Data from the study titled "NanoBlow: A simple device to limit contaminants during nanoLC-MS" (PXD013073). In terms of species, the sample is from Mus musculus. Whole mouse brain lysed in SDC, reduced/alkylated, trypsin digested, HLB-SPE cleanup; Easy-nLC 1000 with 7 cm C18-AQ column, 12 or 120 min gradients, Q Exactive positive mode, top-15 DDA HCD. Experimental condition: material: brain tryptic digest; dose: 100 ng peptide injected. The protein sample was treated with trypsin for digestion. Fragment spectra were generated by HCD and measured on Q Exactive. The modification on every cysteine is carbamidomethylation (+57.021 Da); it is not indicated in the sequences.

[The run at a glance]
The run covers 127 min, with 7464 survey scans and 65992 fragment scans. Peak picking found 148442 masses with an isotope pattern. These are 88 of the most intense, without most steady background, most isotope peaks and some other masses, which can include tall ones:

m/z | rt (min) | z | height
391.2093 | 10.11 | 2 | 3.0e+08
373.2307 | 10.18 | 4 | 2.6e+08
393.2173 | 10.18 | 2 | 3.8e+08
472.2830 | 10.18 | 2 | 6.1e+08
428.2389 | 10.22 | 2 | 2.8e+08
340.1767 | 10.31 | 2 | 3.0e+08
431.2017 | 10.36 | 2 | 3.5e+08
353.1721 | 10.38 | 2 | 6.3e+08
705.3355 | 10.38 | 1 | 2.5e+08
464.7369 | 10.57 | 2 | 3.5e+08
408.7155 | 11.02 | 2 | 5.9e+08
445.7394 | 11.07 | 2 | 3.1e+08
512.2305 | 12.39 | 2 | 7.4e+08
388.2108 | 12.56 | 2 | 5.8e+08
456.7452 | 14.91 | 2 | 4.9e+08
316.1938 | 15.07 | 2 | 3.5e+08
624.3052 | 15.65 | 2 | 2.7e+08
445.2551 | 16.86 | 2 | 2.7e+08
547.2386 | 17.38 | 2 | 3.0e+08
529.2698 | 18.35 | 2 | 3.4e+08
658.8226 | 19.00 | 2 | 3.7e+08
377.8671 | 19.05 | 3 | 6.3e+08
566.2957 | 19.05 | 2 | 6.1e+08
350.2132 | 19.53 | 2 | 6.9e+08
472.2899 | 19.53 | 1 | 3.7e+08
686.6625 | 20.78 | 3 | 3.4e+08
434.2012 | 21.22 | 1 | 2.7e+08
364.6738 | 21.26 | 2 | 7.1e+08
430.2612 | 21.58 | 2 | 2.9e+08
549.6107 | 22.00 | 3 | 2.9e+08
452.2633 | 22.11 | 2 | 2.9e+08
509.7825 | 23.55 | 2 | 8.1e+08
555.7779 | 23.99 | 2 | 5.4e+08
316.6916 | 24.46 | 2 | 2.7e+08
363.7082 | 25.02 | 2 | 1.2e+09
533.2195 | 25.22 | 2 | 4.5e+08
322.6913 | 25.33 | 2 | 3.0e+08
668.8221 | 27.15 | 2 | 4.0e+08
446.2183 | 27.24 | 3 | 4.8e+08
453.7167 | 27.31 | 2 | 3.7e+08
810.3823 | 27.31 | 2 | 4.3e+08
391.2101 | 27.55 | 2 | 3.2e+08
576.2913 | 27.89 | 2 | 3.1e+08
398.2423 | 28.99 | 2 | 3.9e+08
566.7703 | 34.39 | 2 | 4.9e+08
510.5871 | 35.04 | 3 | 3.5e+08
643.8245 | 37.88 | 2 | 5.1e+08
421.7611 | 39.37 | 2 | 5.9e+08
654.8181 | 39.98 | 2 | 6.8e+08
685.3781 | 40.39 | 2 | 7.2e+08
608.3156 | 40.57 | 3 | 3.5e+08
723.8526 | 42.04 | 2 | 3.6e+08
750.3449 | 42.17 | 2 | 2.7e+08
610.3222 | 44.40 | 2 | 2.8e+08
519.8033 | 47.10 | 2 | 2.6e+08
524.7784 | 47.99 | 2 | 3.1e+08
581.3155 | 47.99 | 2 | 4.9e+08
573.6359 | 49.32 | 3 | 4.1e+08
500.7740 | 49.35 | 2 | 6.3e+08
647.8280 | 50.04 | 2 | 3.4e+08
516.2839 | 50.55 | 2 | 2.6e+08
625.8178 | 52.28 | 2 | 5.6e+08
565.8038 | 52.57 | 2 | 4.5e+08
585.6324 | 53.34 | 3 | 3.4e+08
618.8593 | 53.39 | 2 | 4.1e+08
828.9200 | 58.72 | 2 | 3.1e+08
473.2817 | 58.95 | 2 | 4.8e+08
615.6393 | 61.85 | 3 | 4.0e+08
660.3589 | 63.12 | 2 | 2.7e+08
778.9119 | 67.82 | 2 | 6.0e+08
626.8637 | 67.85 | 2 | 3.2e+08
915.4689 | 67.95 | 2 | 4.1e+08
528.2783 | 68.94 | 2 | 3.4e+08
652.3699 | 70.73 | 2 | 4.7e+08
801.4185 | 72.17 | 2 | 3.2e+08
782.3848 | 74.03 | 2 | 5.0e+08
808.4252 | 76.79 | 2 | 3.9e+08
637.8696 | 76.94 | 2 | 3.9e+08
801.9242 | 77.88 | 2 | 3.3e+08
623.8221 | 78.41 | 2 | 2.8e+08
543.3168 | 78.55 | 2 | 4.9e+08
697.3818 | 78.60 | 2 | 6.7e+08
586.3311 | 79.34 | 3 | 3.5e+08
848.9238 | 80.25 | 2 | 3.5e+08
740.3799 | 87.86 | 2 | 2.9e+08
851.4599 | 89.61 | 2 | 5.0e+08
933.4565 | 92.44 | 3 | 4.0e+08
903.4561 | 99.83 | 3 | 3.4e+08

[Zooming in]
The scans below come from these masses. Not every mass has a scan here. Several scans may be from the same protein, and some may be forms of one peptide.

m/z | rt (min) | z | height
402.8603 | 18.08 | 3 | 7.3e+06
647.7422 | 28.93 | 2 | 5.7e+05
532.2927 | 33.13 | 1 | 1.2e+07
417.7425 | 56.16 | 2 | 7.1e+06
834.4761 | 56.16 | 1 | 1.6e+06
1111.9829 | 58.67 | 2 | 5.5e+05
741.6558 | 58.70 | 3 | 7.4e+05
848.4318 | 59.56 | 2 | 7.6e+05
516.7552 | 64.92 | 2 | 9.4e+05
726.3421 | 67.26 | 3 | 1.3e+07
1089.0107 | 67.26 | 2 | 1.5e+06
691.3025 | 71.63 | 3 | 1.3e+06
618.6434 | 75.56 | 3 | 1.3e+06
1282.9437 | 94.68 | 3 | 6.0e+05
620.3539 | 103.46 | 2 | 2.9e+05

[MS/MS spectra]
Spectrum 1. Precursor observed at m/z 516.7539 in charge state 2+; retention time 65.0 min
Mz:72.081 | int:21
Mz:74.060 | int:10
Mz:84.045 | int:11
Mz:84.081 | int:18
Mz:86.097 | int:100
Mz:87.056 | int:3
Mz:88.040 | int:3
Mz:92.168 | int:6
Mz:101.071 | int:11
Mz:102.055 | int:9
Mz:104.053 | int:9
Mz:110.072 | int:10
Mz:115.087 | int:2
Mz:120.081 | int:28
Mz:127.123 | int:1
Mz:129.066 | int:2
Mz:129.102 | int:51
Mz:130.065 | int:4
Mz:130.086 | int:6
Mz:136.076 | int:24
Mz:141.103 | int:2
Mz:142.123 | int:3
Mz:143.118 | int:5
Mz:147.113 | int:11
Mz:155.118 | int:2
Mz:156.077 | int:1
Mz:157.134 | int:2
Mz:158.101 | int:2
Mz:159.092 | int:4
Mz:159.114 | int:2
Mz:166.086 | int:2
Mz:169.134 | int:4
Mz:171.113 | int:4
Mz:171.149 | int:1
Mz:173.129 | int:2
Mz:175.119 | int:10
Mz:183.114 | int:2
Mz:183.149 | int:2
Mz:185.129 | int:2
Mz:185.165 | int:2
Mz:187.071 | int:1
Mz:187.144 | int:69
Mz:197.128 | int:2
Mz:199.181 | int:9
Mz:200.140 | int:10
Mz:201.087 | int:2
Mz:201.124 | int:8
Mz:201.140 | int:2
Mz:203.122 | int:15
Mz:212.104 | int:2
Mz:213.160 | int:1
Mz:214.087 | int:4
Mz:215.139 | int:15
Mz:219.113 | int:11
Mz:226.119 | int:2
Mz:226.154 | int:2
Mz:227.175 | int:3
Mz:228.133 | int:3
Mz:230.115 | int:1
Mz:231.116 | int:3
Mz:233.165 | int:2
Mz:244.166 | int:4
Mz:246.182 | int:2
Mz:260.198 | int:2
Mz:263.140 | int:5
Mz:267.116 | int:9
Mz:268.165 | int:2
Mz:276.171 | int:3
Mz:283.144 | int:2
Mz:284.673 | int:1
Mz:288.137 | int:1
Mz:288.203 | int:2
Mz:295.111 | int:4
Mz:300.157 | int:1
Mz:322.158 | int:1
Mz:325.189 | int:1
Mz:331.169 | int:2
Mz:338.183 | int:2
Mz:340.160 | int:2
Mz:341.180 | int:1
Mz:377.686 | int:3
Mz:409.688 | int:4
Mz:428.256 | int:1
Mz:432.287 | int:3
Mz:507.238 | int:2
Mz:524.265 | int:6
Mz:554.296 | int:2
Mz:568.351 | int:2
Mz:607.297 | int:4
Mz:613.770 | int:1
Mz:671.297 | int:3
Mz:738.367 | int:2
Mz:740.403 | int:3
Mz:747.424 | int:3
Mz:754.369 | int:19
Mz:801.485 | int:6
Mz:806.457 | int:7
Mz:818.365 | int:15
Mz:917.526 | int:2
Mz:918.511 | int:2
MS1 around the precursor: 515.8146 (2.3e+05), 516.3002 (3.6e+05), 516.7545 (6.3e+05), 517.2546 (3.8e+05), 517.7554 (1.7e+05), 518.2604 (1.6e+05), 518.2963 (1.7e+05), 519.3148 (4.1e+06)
Potential peptides: {"TIFM[Oxidation]WYR": "very strong"}
Protein: 4-aminobutyrate aminotransferase, mitochondrial (Abat, P61922)
Ion assignments: 74.06 a1; 86.10 Imm-L/I; 104.05 Imm-M; 120.08 Imm-F; 136.08 Imm-Y; 159.09 Imm-W; 175.12 y1; 187.14 a2; 197.13 b2-H2O; 215.14 b2; 267.12 internal FM[Oxidation]-CO; 295.11 internal FM[Oxidation]; 338.18 y2; 377.69 y5-CH4SO^2; 409.69 y5^2; 507.24 y3-NH3; 524.27 y3; 607.30 y4-CH4SO; 671.30 y4; 754.37 y5-CH4SO; 818.37 y5

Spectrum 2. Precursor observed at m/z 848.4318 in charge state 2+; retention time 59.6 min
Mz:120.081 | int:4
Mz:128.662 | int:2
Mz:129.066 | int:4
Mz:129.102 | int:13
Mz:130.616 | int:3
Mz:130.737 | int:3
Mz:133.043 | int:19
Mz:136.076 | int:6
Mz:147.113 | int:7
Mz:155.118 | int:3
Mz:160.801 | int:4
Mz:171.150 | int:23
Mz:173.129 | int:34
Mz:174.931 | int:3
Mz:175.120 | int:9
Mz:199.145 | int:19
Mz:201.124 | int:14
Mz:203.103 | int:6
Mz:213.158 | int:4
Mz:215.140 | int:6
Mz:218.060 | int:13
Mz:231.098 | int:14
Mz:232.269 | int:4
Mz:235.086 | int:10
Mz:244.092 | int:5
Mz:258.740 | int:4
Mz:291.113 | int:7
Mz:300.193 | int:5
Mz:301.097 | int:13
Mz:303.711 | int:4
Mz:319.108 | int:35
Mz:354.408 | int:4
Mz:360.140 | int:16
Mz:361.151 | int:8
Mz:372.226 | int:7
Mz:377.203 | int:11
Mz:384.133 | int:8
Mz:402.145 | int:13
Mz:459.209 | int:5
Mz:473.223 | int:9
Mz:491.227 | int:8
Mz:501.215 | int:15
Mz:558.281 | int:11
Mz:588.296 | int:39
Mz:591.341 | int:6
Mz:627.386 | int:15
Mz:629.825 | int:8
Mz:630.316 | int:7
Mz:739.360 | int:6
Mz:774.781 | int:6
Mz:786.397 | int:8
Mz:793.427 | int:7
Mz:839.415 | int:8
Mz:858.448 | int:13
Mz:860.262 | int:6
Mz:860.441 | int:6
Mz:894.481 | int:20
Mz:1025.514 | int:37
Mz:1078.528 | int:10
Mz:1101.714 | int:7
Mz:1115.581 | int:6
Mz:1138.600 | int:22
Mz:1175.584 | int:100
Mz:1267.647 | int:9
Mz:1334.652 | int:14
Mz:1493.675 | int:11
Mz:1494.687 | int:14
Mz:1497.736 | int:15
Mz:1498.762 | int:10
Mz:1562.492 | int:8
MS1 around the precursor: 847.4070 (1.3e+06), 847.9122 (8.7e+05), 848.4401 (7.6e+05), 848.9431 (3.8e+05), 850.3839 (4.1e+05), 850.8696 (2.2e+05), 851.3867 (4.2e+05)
Potential peptides: {"VVTEEIMTTTTITEK": "strong"}
Protein: Ankyrin-3 (Ank3, G5E8K5)
Ion assignments: 129.10 y1-H2O; 147.11 y1; 171.15 a2; 199.15 b2; 300.19 b3; 360.14 internal TEE; 377.20 y3; 459.21 internal VTEE; 473.22 internal TEEI; 558.28 b5; 591.34 y5; 793.43 y7; 894.48 y8; 1025.51 y9; 1138.60 y10; 1267.65 y11; 1497.74 y13

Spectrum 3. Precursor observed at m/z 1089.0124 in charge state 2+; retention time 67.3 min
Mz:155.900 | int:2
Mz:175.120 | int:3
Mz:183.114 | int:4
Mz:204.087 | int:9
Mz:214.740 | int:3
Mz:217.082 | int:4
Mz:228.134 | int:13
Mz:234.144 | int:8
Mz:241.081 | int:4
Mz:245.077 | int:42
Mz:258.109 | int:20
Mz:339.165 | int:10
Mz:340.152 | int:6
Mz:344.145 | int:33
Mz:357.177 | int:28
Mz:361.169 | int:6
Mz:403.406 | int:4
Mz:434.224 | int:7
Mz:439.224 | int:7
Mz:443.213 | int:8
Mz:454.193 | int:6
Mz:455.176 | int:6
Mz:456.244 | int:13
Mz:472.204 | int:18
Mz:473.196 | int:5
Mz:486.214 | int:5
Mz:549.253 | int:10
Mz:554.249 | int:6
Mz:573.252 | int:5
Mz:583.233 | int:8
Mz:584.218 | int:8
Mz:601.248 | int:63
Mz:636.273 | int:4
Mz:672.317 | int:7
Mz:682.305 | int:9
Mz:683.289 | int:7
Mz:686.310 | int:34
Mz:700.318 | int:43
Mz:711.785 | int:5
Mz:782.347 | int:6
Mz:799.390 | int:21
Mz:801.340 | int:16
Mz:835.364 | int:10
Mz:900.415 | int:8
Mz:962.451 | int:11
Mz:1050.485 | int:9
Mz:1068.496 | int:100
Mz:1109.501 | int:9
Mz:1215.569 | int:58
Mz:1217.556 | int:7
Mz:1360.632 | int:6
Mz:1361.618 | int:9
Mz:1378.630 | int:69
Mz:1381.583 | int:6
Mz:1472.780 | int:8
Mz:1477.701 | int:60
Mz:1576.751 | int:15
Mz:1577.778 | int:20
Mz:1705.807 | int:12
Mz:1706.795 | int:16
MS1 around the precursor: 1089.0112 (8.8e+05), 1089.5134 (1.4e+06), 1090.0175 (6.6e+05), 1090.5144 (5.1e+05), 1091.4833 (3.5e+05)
Potential peptides: {"DEVQEVVYFPAVDHDAESK": "very strong"}
Protein: Secernin-1 (Scrn1, Q9CZC8)
Ion assignments: 217.08 a2; 228.13 internal VQ; 234.14 y2; 245.08 b2; 258.11 internal QE; 339.17 internal EVQ-H2O; 344.15 b3; 357.18 internal EVQ; 434.22 y4; 454.19 b4-H2O; 455.18 b4-NH3; 456.24 internal VQEV; 472.20 b4; 549.25 y5; 573.25 a5; 583.23 b5-H2O; 584.22 b5-NH3; 601.25 b5; 672.32 a6; 682.31 b6-H2O; 683.29 b6-NH3; 686.31 y6; 700.32 b6; 782.35 b7-NH3; 799.39 b7; 801.34 y7; 900.42 y8; 962.45 b8; 1050.49 y10-H2O; 1068.50 y10; 1109.50 b9; 1215.57 y11; 1360.63 y12-H2O; 1361.62 y12-NH3; 1378.63 y12; 1477.70 y13; 1576.75 y14; 1705.81 y15; 1706.80 y15 isotope

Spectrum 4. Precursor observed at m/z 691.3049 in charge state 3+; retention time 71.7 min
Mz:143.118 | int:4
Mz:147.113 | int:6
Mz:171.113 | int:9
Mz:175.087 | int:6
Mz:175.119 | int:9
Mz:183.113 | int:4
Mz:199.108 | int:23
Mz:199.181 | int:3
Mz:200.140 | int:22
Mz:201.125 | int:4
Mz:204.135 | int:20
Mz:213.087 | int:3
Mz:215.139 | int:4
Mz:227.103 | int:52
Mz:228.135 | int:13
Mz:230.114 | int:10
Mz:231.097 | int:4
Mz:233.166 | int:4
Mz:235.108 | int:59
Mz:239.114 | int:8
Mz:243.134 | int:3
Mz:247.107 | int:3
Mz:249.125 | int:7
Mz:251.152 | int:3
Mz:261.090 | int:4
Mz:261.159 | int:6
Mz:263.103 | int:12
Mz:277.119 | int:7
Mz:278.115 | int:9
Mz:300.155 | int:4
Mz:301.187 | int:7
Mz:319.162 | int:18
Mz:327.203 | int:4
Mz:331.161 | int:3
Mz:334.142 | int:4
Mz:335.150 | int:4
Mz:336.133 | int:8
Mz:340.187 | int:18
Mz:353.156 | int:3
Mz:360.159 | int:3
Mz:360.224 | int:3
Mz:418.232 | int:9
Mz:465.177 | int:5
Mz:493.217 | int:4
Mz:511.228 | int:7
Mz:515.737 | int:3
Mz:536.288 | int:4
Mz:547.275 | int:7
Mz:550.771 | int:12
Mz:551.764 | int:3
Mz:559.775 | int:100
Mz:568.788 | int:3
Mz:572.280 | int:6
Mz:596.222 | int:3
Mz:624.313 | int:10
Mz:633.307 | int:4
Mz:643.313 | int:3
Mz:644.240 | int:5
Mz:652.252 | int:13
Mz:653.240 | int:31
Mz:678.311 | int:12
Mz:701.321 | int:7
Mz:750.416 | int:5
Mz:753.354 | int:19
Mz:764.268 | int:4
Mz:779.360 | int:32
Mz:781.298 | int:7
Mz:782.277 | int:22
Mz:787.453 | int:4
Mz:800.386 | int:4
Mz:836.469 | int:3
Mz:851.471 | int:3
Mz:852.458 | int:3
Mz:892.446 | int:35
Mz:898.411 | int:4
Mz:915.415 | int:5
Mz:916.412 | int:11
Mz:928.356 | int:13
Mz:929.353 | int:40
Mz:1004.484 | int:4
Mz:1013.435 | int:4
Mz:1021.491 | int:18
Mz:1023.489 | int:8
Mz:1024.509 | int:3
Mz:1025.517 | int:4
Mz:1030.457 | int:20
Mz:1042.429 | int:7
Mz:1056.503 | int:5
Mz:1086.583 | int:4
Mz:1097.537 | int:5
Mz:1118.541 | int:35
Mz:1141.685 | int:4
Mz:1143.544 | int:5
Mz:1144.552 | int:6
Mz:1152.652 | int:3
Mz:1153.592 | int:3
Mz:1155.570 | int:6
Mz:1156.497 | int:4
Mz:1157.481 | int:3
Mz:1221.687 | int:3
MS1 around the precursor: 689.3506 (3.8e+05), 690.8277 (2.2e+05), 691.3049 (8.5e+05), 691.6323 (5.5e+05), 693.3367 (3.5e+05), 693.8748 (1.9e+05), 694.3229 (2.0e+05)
Potential peptides: no confident match

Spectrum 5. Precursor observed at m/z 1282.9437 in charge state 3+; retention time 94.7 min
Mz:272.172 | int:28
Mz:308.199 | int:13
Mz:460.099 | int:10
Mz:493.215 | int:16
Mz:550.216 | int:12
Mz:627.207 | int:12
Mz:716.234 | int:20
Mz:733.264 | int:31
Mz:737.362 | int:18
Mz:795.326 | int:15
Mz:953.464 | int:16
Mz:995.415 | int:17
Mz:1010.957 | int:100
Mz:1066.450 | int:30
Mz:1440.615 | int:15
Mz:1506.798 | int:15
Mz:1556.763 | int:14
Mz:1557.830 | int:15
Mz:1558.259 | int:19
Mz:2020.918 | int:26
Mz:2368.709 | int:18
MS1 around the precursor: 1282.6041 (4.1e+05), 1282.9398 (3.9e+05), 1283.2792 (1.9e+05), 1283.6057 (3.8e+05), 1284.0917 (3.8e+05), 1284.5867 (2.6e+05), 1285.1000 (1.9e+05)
Potential peptides: {"DGESENTPPLPLTLATSTPPLDTGTTTAAAESTNACDK picked at isotope +2": "weak"}
Protein: MAP7 domain-containing protein 2 (Map7d2, A2AG50), if the peptide is right
Ion assignments: 308.20 internal PPL; 493.22 y4; 716.23 b7-NH3; 733.26 b7; 795.33 y7; 995.42 y9; 1010.96 y20^2; 1066.45 y10; 1440.62 y14; 1556.76 y31^2; 2020.92 y20

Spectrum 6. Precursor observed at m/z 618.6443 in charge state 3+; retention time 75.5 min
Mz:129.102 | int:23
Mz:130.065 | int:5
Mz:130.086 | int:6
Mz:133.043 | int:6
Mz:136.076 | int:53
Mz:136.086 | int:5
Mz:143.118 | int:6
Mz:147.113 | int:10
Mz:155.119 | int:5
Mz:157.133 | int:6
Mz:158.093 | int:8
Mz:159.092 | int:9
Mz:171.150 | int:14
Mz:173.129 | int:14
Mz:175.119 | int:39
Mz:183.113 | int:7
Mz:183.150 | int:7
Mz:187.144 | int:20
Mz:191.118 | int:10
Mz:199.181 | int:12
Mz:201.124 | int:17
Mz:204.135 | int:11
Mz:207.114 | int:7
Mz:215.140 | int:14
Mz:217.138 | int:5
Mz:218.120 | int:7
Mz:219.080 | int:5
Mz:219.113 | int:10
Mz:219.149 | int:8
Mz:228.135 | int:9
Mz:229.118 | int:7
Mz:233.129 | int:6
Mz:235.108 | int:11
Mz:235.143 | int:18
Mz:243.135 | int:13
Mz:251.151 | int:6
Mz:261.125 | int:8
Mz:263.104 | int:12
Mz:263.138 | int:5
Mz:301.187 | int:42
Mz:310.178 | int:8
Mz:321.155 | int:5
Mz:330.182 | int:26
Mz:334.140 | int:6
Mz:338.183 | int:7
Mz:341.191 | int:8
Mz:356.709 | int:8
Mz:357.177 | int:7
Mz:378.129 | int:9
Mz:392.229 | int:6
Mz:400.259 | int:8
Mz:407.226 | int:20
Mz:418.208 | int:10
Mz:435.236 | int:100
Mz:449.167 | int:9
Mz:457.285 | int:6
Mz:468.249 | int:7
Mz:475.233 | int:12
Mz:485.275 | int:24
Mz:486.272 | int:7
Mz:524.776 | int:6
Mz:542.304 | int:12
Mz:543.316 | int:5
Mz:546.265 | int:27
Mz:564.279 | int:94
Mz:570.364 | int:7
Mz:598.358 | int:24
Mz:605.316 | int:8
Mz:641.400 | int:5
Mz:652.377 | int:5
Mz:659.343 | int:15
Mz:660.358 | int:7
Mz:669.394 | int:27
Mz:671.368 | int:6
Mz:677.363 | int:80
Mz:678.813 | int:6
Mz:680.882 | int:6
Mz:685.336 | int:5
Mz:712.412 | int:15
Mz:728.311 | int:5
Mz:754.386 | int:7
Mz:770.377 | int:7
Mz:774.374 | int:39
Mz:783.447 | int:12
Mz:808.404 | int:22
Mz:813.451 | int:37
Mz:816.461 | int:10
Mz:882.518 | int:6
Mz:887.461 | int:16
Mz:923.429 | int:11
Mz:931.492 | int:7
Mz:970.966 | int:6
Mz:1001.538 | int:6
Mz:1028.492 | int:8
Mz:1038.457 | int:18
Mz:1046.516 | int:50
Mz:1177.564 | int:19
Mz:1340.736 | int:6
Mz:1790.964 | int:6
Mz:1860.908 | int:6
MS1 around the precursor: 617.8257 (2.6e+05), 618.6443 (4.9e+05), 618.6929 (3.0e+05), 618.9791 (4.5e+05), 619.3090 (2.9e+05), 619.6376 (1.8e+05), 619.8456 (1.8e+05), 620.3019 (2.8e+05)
Potential peptides: {"KENIIAFDDMIEPYR": "very strong"}
Protein: Solute carrier family 12 member 2 (Slc12a2, P55012)
Ion assignments: 136.08 Imm-Y; 158.09 y1-NH3; 175.12 y1; 191.12 internal AF-CO; 215.14 internal IE-CO; 218.12 y3^2; 219.11 internal AF; 228.14 internal NI; 233.13 internal PY-CO; 235.11 internal FD-CO; 243.14 internal IE; 261.13 internal PY; 263.10 internal FD; 321.16 y2-NH3; 330.18 y5-H2O^2; 334.14 internal AFD; 338.18 y2; 357.18 internal ENI; 378.13 internal FDD; 418.21 y3-NH3; 435.24 y3; 449.17 internal AFDD; 468.25 b4-NH3; 485.28 b4; 546.27 y4-H2O; 564.28 y4; 570.36 a5; 598.36 b5; 641.40 a6; 669.39 b6; 677.36 y5; 808.40 y6; 816.46 b7; 923.43 y7; 931.49 b8; 1038.46 y8; 1046.52 b9; 1177.56 b10

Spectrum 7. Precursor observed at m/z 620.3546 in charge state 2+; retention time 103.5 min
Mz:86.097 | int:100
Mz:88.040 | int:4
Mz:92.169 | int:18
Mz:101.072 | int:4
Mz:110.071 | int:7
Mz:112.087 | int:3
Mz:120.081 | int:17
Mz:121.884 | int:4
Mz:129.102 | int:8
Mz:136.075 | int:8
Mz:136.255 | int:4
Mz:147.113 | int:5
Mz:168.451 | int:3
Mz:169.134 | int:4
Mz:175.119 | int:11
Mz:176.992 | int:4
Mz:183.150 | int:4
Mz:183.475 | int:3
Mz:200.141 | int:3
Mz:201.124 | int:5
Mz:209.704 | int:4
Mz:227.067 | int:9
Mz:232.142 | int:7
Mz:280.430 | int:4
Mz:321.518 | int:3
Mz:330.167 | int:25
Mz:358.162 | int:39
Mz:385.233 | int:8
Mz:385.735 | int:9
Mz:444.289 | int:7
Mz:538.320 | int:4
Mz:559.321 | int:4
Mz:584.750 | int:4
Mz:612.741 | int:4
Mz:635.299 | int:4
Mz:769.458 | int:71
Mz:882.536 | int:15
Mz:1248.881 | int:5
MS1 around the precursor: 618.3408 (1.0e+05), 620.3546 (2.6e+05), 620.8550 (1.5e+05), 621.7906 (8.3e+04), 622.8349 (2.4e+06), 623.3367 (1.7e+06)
Potential peptides: {"[Acetyl]-SDILPLDVIGR": "very strong"}
Protein: Tubulin-specific chaperone E (Tbce, Q8CIV8)
Ion assignments: 86.10 Imm-L/I; 88.04 Imm-D; 112.09 Imm-R-NH3; 175.12 y1; 227.07 b2-H2O; 232.14 y2; 330.17 a3; 358.16 b3; 385.23 y7^2; 444.29 y4; 559.32 y5; 769.46 y7; 882.54 y8

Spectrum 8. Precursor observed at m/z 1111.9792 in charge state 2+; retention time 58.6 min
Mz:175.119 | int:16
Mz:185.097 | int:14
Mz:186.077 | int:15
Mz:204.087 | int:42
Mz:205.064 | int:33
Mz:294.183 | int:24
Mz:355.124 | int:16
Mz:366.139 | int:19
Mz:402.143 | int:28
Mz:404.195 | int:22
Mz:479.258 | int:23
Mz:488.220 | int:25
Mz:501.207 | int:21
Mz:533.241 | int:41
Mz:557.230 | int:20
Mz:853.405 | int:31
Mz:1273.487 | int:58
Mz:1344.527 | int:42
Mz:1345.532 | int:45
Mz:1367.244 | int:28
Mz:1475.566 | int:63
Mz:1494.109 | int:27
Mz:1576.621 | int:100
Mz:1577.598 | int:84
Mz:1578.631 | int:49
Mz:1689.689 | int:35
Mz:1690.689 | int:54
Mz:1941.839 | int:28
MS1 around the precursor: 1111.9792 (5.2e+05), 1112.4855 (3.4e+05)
Potential peptides: {"GM[Oxidation]SQLITMACGSCSNENAFK picked at isotope +1": "strong"}
Protein: 4-aminobutyrate aminotransferase, mitochondrial (Abat, P61922)
Ion assignments: 205.06 b2; 294.18 y2; 402.14 b4-H2O; 479.26 y4; 533.24 b5; 557.23 y10^2; 1273.49 y11; 1344.53 y12; 1345.53 y12 isotope; 1475.57 y13; 1576.62 y14; 1689.69 y15; 1690.69 y15 isotope

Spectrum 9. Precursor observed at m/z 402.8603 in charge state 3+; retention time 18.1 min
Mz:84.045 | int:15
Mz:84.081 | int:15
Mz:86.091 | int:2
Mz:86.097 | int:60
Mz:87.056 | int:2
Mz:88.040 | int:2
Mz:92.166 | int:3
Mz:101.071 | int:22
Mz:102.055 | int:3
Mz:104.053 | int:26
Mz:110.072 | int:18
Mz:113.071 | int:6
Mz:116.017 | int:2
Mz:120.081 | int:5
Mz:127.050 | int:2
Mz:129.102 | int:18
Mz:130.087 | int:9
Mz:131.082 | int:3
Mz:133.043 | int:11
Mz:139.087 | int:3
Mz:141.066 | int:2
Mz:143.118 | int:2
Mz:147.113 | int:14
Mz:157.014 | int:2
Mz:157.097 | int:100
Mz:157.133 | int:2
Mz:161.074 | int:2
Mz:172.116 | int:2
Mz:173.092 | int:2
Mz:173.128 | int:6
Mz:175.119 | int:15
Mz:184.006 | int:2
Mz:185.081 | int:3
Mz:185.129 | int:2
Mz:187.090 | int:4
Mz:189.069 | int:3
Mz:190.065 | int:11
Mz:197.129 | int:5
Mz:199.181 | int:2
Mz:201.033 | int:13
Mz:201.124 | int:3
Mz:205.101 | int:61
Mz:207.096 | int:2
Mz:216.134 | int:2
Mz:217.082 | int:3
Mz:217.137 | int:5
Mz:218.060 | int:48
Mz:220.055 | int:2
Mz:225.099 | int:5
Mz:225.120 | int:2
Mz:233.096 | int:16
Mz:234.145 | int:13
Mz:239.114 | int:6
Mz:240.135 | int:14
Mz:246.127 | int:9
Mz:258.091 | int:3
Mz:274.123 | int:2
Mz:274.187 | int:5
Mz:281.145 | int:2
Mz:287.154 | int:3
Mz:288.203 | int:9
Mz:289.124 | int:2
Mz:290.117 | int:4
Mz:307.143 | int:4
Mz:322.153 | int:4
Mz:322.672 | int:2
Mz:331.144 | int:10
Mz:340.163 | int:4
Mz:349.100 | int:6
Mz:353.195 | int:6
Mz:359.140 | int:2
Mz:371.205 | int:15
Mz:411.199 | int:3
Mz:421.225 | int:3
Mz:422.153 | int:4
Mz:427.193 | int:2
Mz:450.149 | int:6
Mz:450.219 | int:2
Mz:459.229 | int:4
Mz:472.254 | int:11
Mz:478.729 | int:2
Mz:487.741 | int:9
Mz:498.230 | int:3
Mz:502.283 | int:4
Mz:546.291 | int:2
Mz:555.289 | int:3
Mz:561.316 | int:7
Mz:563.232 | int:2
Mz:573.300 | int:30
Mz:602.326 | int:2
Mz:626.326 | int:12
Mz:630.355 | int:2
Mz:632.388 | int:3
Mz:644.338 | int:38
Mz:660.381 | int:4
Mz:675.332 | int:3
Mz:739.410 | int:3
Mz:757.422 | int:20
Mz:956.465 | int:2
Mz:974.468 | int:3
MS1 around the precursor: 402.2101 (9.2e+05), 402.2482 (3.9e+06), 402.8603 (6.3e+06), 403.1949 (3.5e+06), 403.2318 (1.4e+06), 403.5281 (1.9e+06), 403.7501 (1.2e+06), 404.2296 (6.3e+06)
Potential peptides: {"TMGCLATTHSK": "very strong"}
Protein: 4-aminobutyrate aminotransferase, mitochondrial (Abat, P61922)
Ion assignments: 84.08 Imm-K-NH3; 86.10 Imm-L/I; 104.05 Imm-M; 110.07 Imm-H; 129.10 y1-H2O; 130.09 y1-NH3; 133.04 Imm-C(cam); 147.11 y1; 157.13 internal LA-CO; 161.07 internal MG-CO; 173.09 internal AT; 185.13 internal LA; 189.07 internal MG; 190.07 internal GC-CO; 205.10 a2; 216.13 y2-H2O; 218.06 internal GC; 225.10 internal HS; 233.10 b2; 234.15 y2; 239.11 internal TH; 246.13 internal CL-CO; 274.12 internal CL; 287.15 y5^2; 290.12 b3; 322.15 internal TTH-H2O; 322.67 y6^2; 331.14 internal GCL; 340.16 internal TTH; 349.10 internal MGC; 353.20 y3-H2O; 371.21 y3; 411.20 internal ATTH; 422.15 a4; 427.19 internal TTHS; 450.15 b4; 450.22 y8-H2O^2; 459.23 y8^2; 472.25 y4; 487.74 y9^2; 555.29 y5-H2O; 563.23 b5; 573.30 y5; 626.33 y6-H2O; 644.34 y6; 739.41 y7-H2O; 757.42 y7; 956.47 y9-H2O; 974.47 y9

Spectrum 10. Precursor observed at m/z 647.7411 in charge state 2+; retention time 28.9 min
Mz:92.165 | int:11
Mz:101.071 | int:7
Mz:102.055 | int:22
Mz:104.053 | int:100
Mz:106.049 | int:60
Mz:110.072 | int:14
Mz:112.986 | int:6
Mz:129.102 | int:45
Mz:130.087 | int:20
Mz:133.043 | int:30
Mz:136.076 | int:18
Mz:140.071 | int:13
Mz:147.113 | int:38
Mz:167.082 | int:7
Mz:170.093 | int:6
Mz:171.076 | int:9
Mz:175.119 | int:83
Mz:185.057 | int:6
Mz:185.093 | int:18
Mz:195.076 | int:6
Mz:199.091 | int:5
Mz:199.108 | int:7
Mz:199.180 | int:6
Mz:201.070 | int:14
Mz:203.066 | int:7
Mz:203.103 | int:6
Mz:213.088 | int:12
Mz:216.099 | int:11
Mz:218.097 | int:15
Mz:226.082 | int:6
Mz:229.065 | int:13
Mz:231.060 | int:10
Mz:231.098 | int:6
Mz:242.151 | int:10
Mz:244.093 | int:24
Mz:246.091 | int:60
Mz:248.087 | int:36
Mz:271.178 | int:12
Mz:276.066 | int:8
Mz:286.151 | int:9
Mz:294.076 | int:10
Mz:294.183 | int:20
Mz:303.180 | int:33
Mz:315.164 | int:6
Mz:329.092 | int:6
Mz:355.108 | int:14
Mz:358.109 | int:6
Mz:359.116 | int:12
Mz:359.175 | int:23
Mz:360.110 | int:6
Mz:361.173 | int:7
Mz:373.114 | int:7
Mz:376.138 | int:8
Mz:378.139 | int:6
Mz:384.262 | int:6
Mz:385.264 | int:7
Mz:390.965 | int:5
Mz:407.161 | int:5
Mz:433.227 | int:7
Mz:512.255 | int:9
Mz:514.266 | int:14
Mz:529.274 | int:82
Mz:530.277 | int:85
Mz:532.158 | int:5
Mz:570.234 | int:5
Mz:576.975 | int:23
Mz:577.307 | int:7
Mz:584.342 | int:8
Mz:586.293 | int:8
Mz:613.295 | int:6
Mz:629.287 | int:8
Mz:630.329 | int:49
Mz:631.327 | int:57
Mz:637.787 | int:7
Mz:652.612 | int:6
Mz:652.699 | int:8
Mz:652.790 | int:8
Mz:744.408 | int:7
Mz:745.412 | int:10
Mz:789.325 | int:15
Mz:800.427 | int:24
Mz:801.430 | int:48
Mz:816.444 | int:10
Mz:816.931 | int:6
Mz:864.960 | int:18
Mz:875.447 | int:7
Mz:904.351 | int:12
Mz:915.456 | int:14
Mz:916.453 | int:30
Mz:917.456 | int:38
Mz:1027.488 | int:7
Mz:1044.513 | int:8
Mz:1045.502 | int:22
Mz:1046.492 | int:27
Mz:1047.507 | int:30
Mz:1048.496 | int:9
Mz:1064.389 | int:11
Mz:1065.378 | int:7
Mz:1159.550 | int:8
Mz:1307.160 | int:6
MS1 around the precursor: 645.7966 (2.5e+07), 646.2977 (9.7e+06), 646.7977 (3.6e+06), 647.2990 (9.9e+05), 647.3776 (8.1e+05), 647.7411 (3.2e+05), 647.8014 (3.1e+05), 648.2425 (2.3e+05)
Potential peptides: {"ETCDCDGYFK": "strong"}
Protein: MAGUK p55 subfamily member 3 (Mpp3, O88910)
Ion assignments: 102.06 a1; 129.10 y1-H2O; 130.09 y1-NH3; 133.04 Imm-C(cam); 136.08 Imm-Y; 147.11 y1; 203.10 a2; 213.09 b2-H2O; 231.10 b2; 294.18 y2; 373.11 b3-H2O; 514.27 y4; 629.29 y5; 789.33 y6; 904.35 y7; 1064.39 y8

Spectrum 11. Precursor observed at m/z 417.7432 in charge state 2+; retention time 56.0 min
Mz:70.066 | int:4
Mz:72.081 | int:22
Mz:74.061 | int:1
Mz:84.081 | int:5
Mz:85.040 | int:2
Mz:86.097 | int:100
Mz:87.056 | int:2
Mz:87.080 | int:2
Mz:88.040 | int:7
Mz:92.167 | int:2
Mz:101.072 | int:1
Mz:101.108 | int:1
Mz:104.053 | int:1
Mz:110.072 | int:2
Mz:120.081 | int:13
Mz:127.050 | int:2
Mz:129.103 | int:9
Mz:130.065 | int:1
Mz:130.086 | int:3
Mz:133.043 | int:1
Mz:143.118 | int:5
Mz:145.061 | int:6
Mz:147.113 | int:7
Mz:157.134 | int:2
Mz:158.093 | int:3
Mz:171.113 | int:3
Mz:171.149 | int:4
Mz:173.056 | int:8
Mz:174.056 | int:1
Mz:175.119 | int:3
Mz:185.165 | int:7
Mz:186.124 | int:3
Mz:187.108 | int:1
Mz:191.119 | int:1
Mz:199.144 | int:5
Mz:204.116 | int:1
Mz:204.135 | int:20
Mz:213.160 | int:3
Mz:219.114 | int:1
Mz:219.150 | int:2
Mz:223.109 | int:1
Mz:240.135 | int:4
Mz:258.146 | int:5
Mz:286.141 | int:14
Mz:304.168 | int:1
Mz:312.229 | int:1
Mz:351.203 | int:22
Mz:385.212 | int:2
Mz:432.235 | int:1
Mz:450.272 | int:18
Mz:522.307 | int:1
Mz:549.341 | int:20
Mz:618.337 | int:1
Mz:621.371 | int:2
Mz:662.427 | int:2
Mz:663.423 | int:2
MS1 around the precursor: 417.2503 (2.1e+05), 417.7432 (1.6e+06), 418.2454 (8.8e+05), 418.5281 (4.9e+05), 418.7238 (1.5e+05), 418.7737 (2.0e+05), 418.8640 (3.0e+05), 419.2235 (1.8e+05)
Potential peptides: {"DGLVVFGK": "very strong"}
Protein: Secernin-1 (Scrn1, Q9CZC8)
Ion assignments: 72.08 Imm-V; 84.08 Imm-K-NH3; 86.10 Imm-L/I; 88.04 a1; 101.11 Imm-K; 120.08 Imm-F; 129.10 y1-H2O; 130.09 y1-NH3; 143.12 internal GL-CO; 145.06 a2; 147.11 y1; 171.11 internal GL; 171.15 internal VV-CO; 173.06 b2; 185.17 internal LV-CO; 186.12 y2-H2O; 187.11 y2-NH3; 199.14 internal VV; 204.14 y2; 213.16 internal LV; 258.15 a3; 286.14 b3; 304.17 internal VFG; 312.23 internal LVV; 351.20 y3; 385.21 b4; 450.27 y4; 549.34 y5; 662.43 y6

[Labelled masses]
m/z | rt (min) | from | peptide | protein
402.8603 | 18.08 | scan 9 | TMGCLATTHSK | Abat
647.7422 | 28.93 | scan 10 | ETCDCDGYFK | Mpp3
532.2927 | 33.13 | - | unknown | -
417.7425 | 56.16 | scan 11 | DGLVVFGK | Scrn1
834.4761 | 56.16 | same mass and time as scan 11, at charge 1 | DGLVVFGK | Scrn1
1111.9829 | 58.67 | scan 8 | GM[Oxidation]SQLITMACGSCSNENAFK picked at isotope +1 | Abat
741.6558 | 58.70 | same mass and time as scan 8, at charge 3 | GM[Oxidation]SQLITMACGSCSNENAFK picked at isotope +1 | Abat
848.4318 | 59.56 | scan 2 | VVTEEIMTTTTITEK | Ank3
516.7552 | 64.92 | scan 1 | TIFM[Oxidation]WYR | Abat
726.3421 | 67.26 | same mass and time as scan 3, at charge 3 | DEVQEVVYFPAVDHDAESK | Scrn1
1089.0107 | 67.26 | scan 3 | DEVQEVVYFPAVDHDAESK | Scrn1
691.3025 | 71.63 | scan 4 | unknown | -
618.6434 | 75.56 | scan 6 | KENIIAFDDMIEPYR | Slc12a2
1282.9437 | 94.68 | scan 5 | DGESENTPPLPLTLATSTPPLDTGTTTAAAESTNACDK picked at isotope +2 (uncertain) | Map7d2, if the peptide is right
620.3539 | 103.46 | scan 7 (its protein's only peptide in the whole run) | [Acetyl]-SDILPLDVIGR | Tbce (rests on one peptide)

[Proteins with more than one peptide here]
- Scans 1, 8 and 9: 3 peptides of 4-aminobutyrate aminotransferase, mitochondrial (Abat, P61922). These scans cover residues 154-180 and 221-231 of its 500 residues.
- Scans 3 and 11: 2 peptides of Secernin-1 (Scrn1, Q9CZC8). These scans cover residues 19-26 and 33-51 of its 414 residues.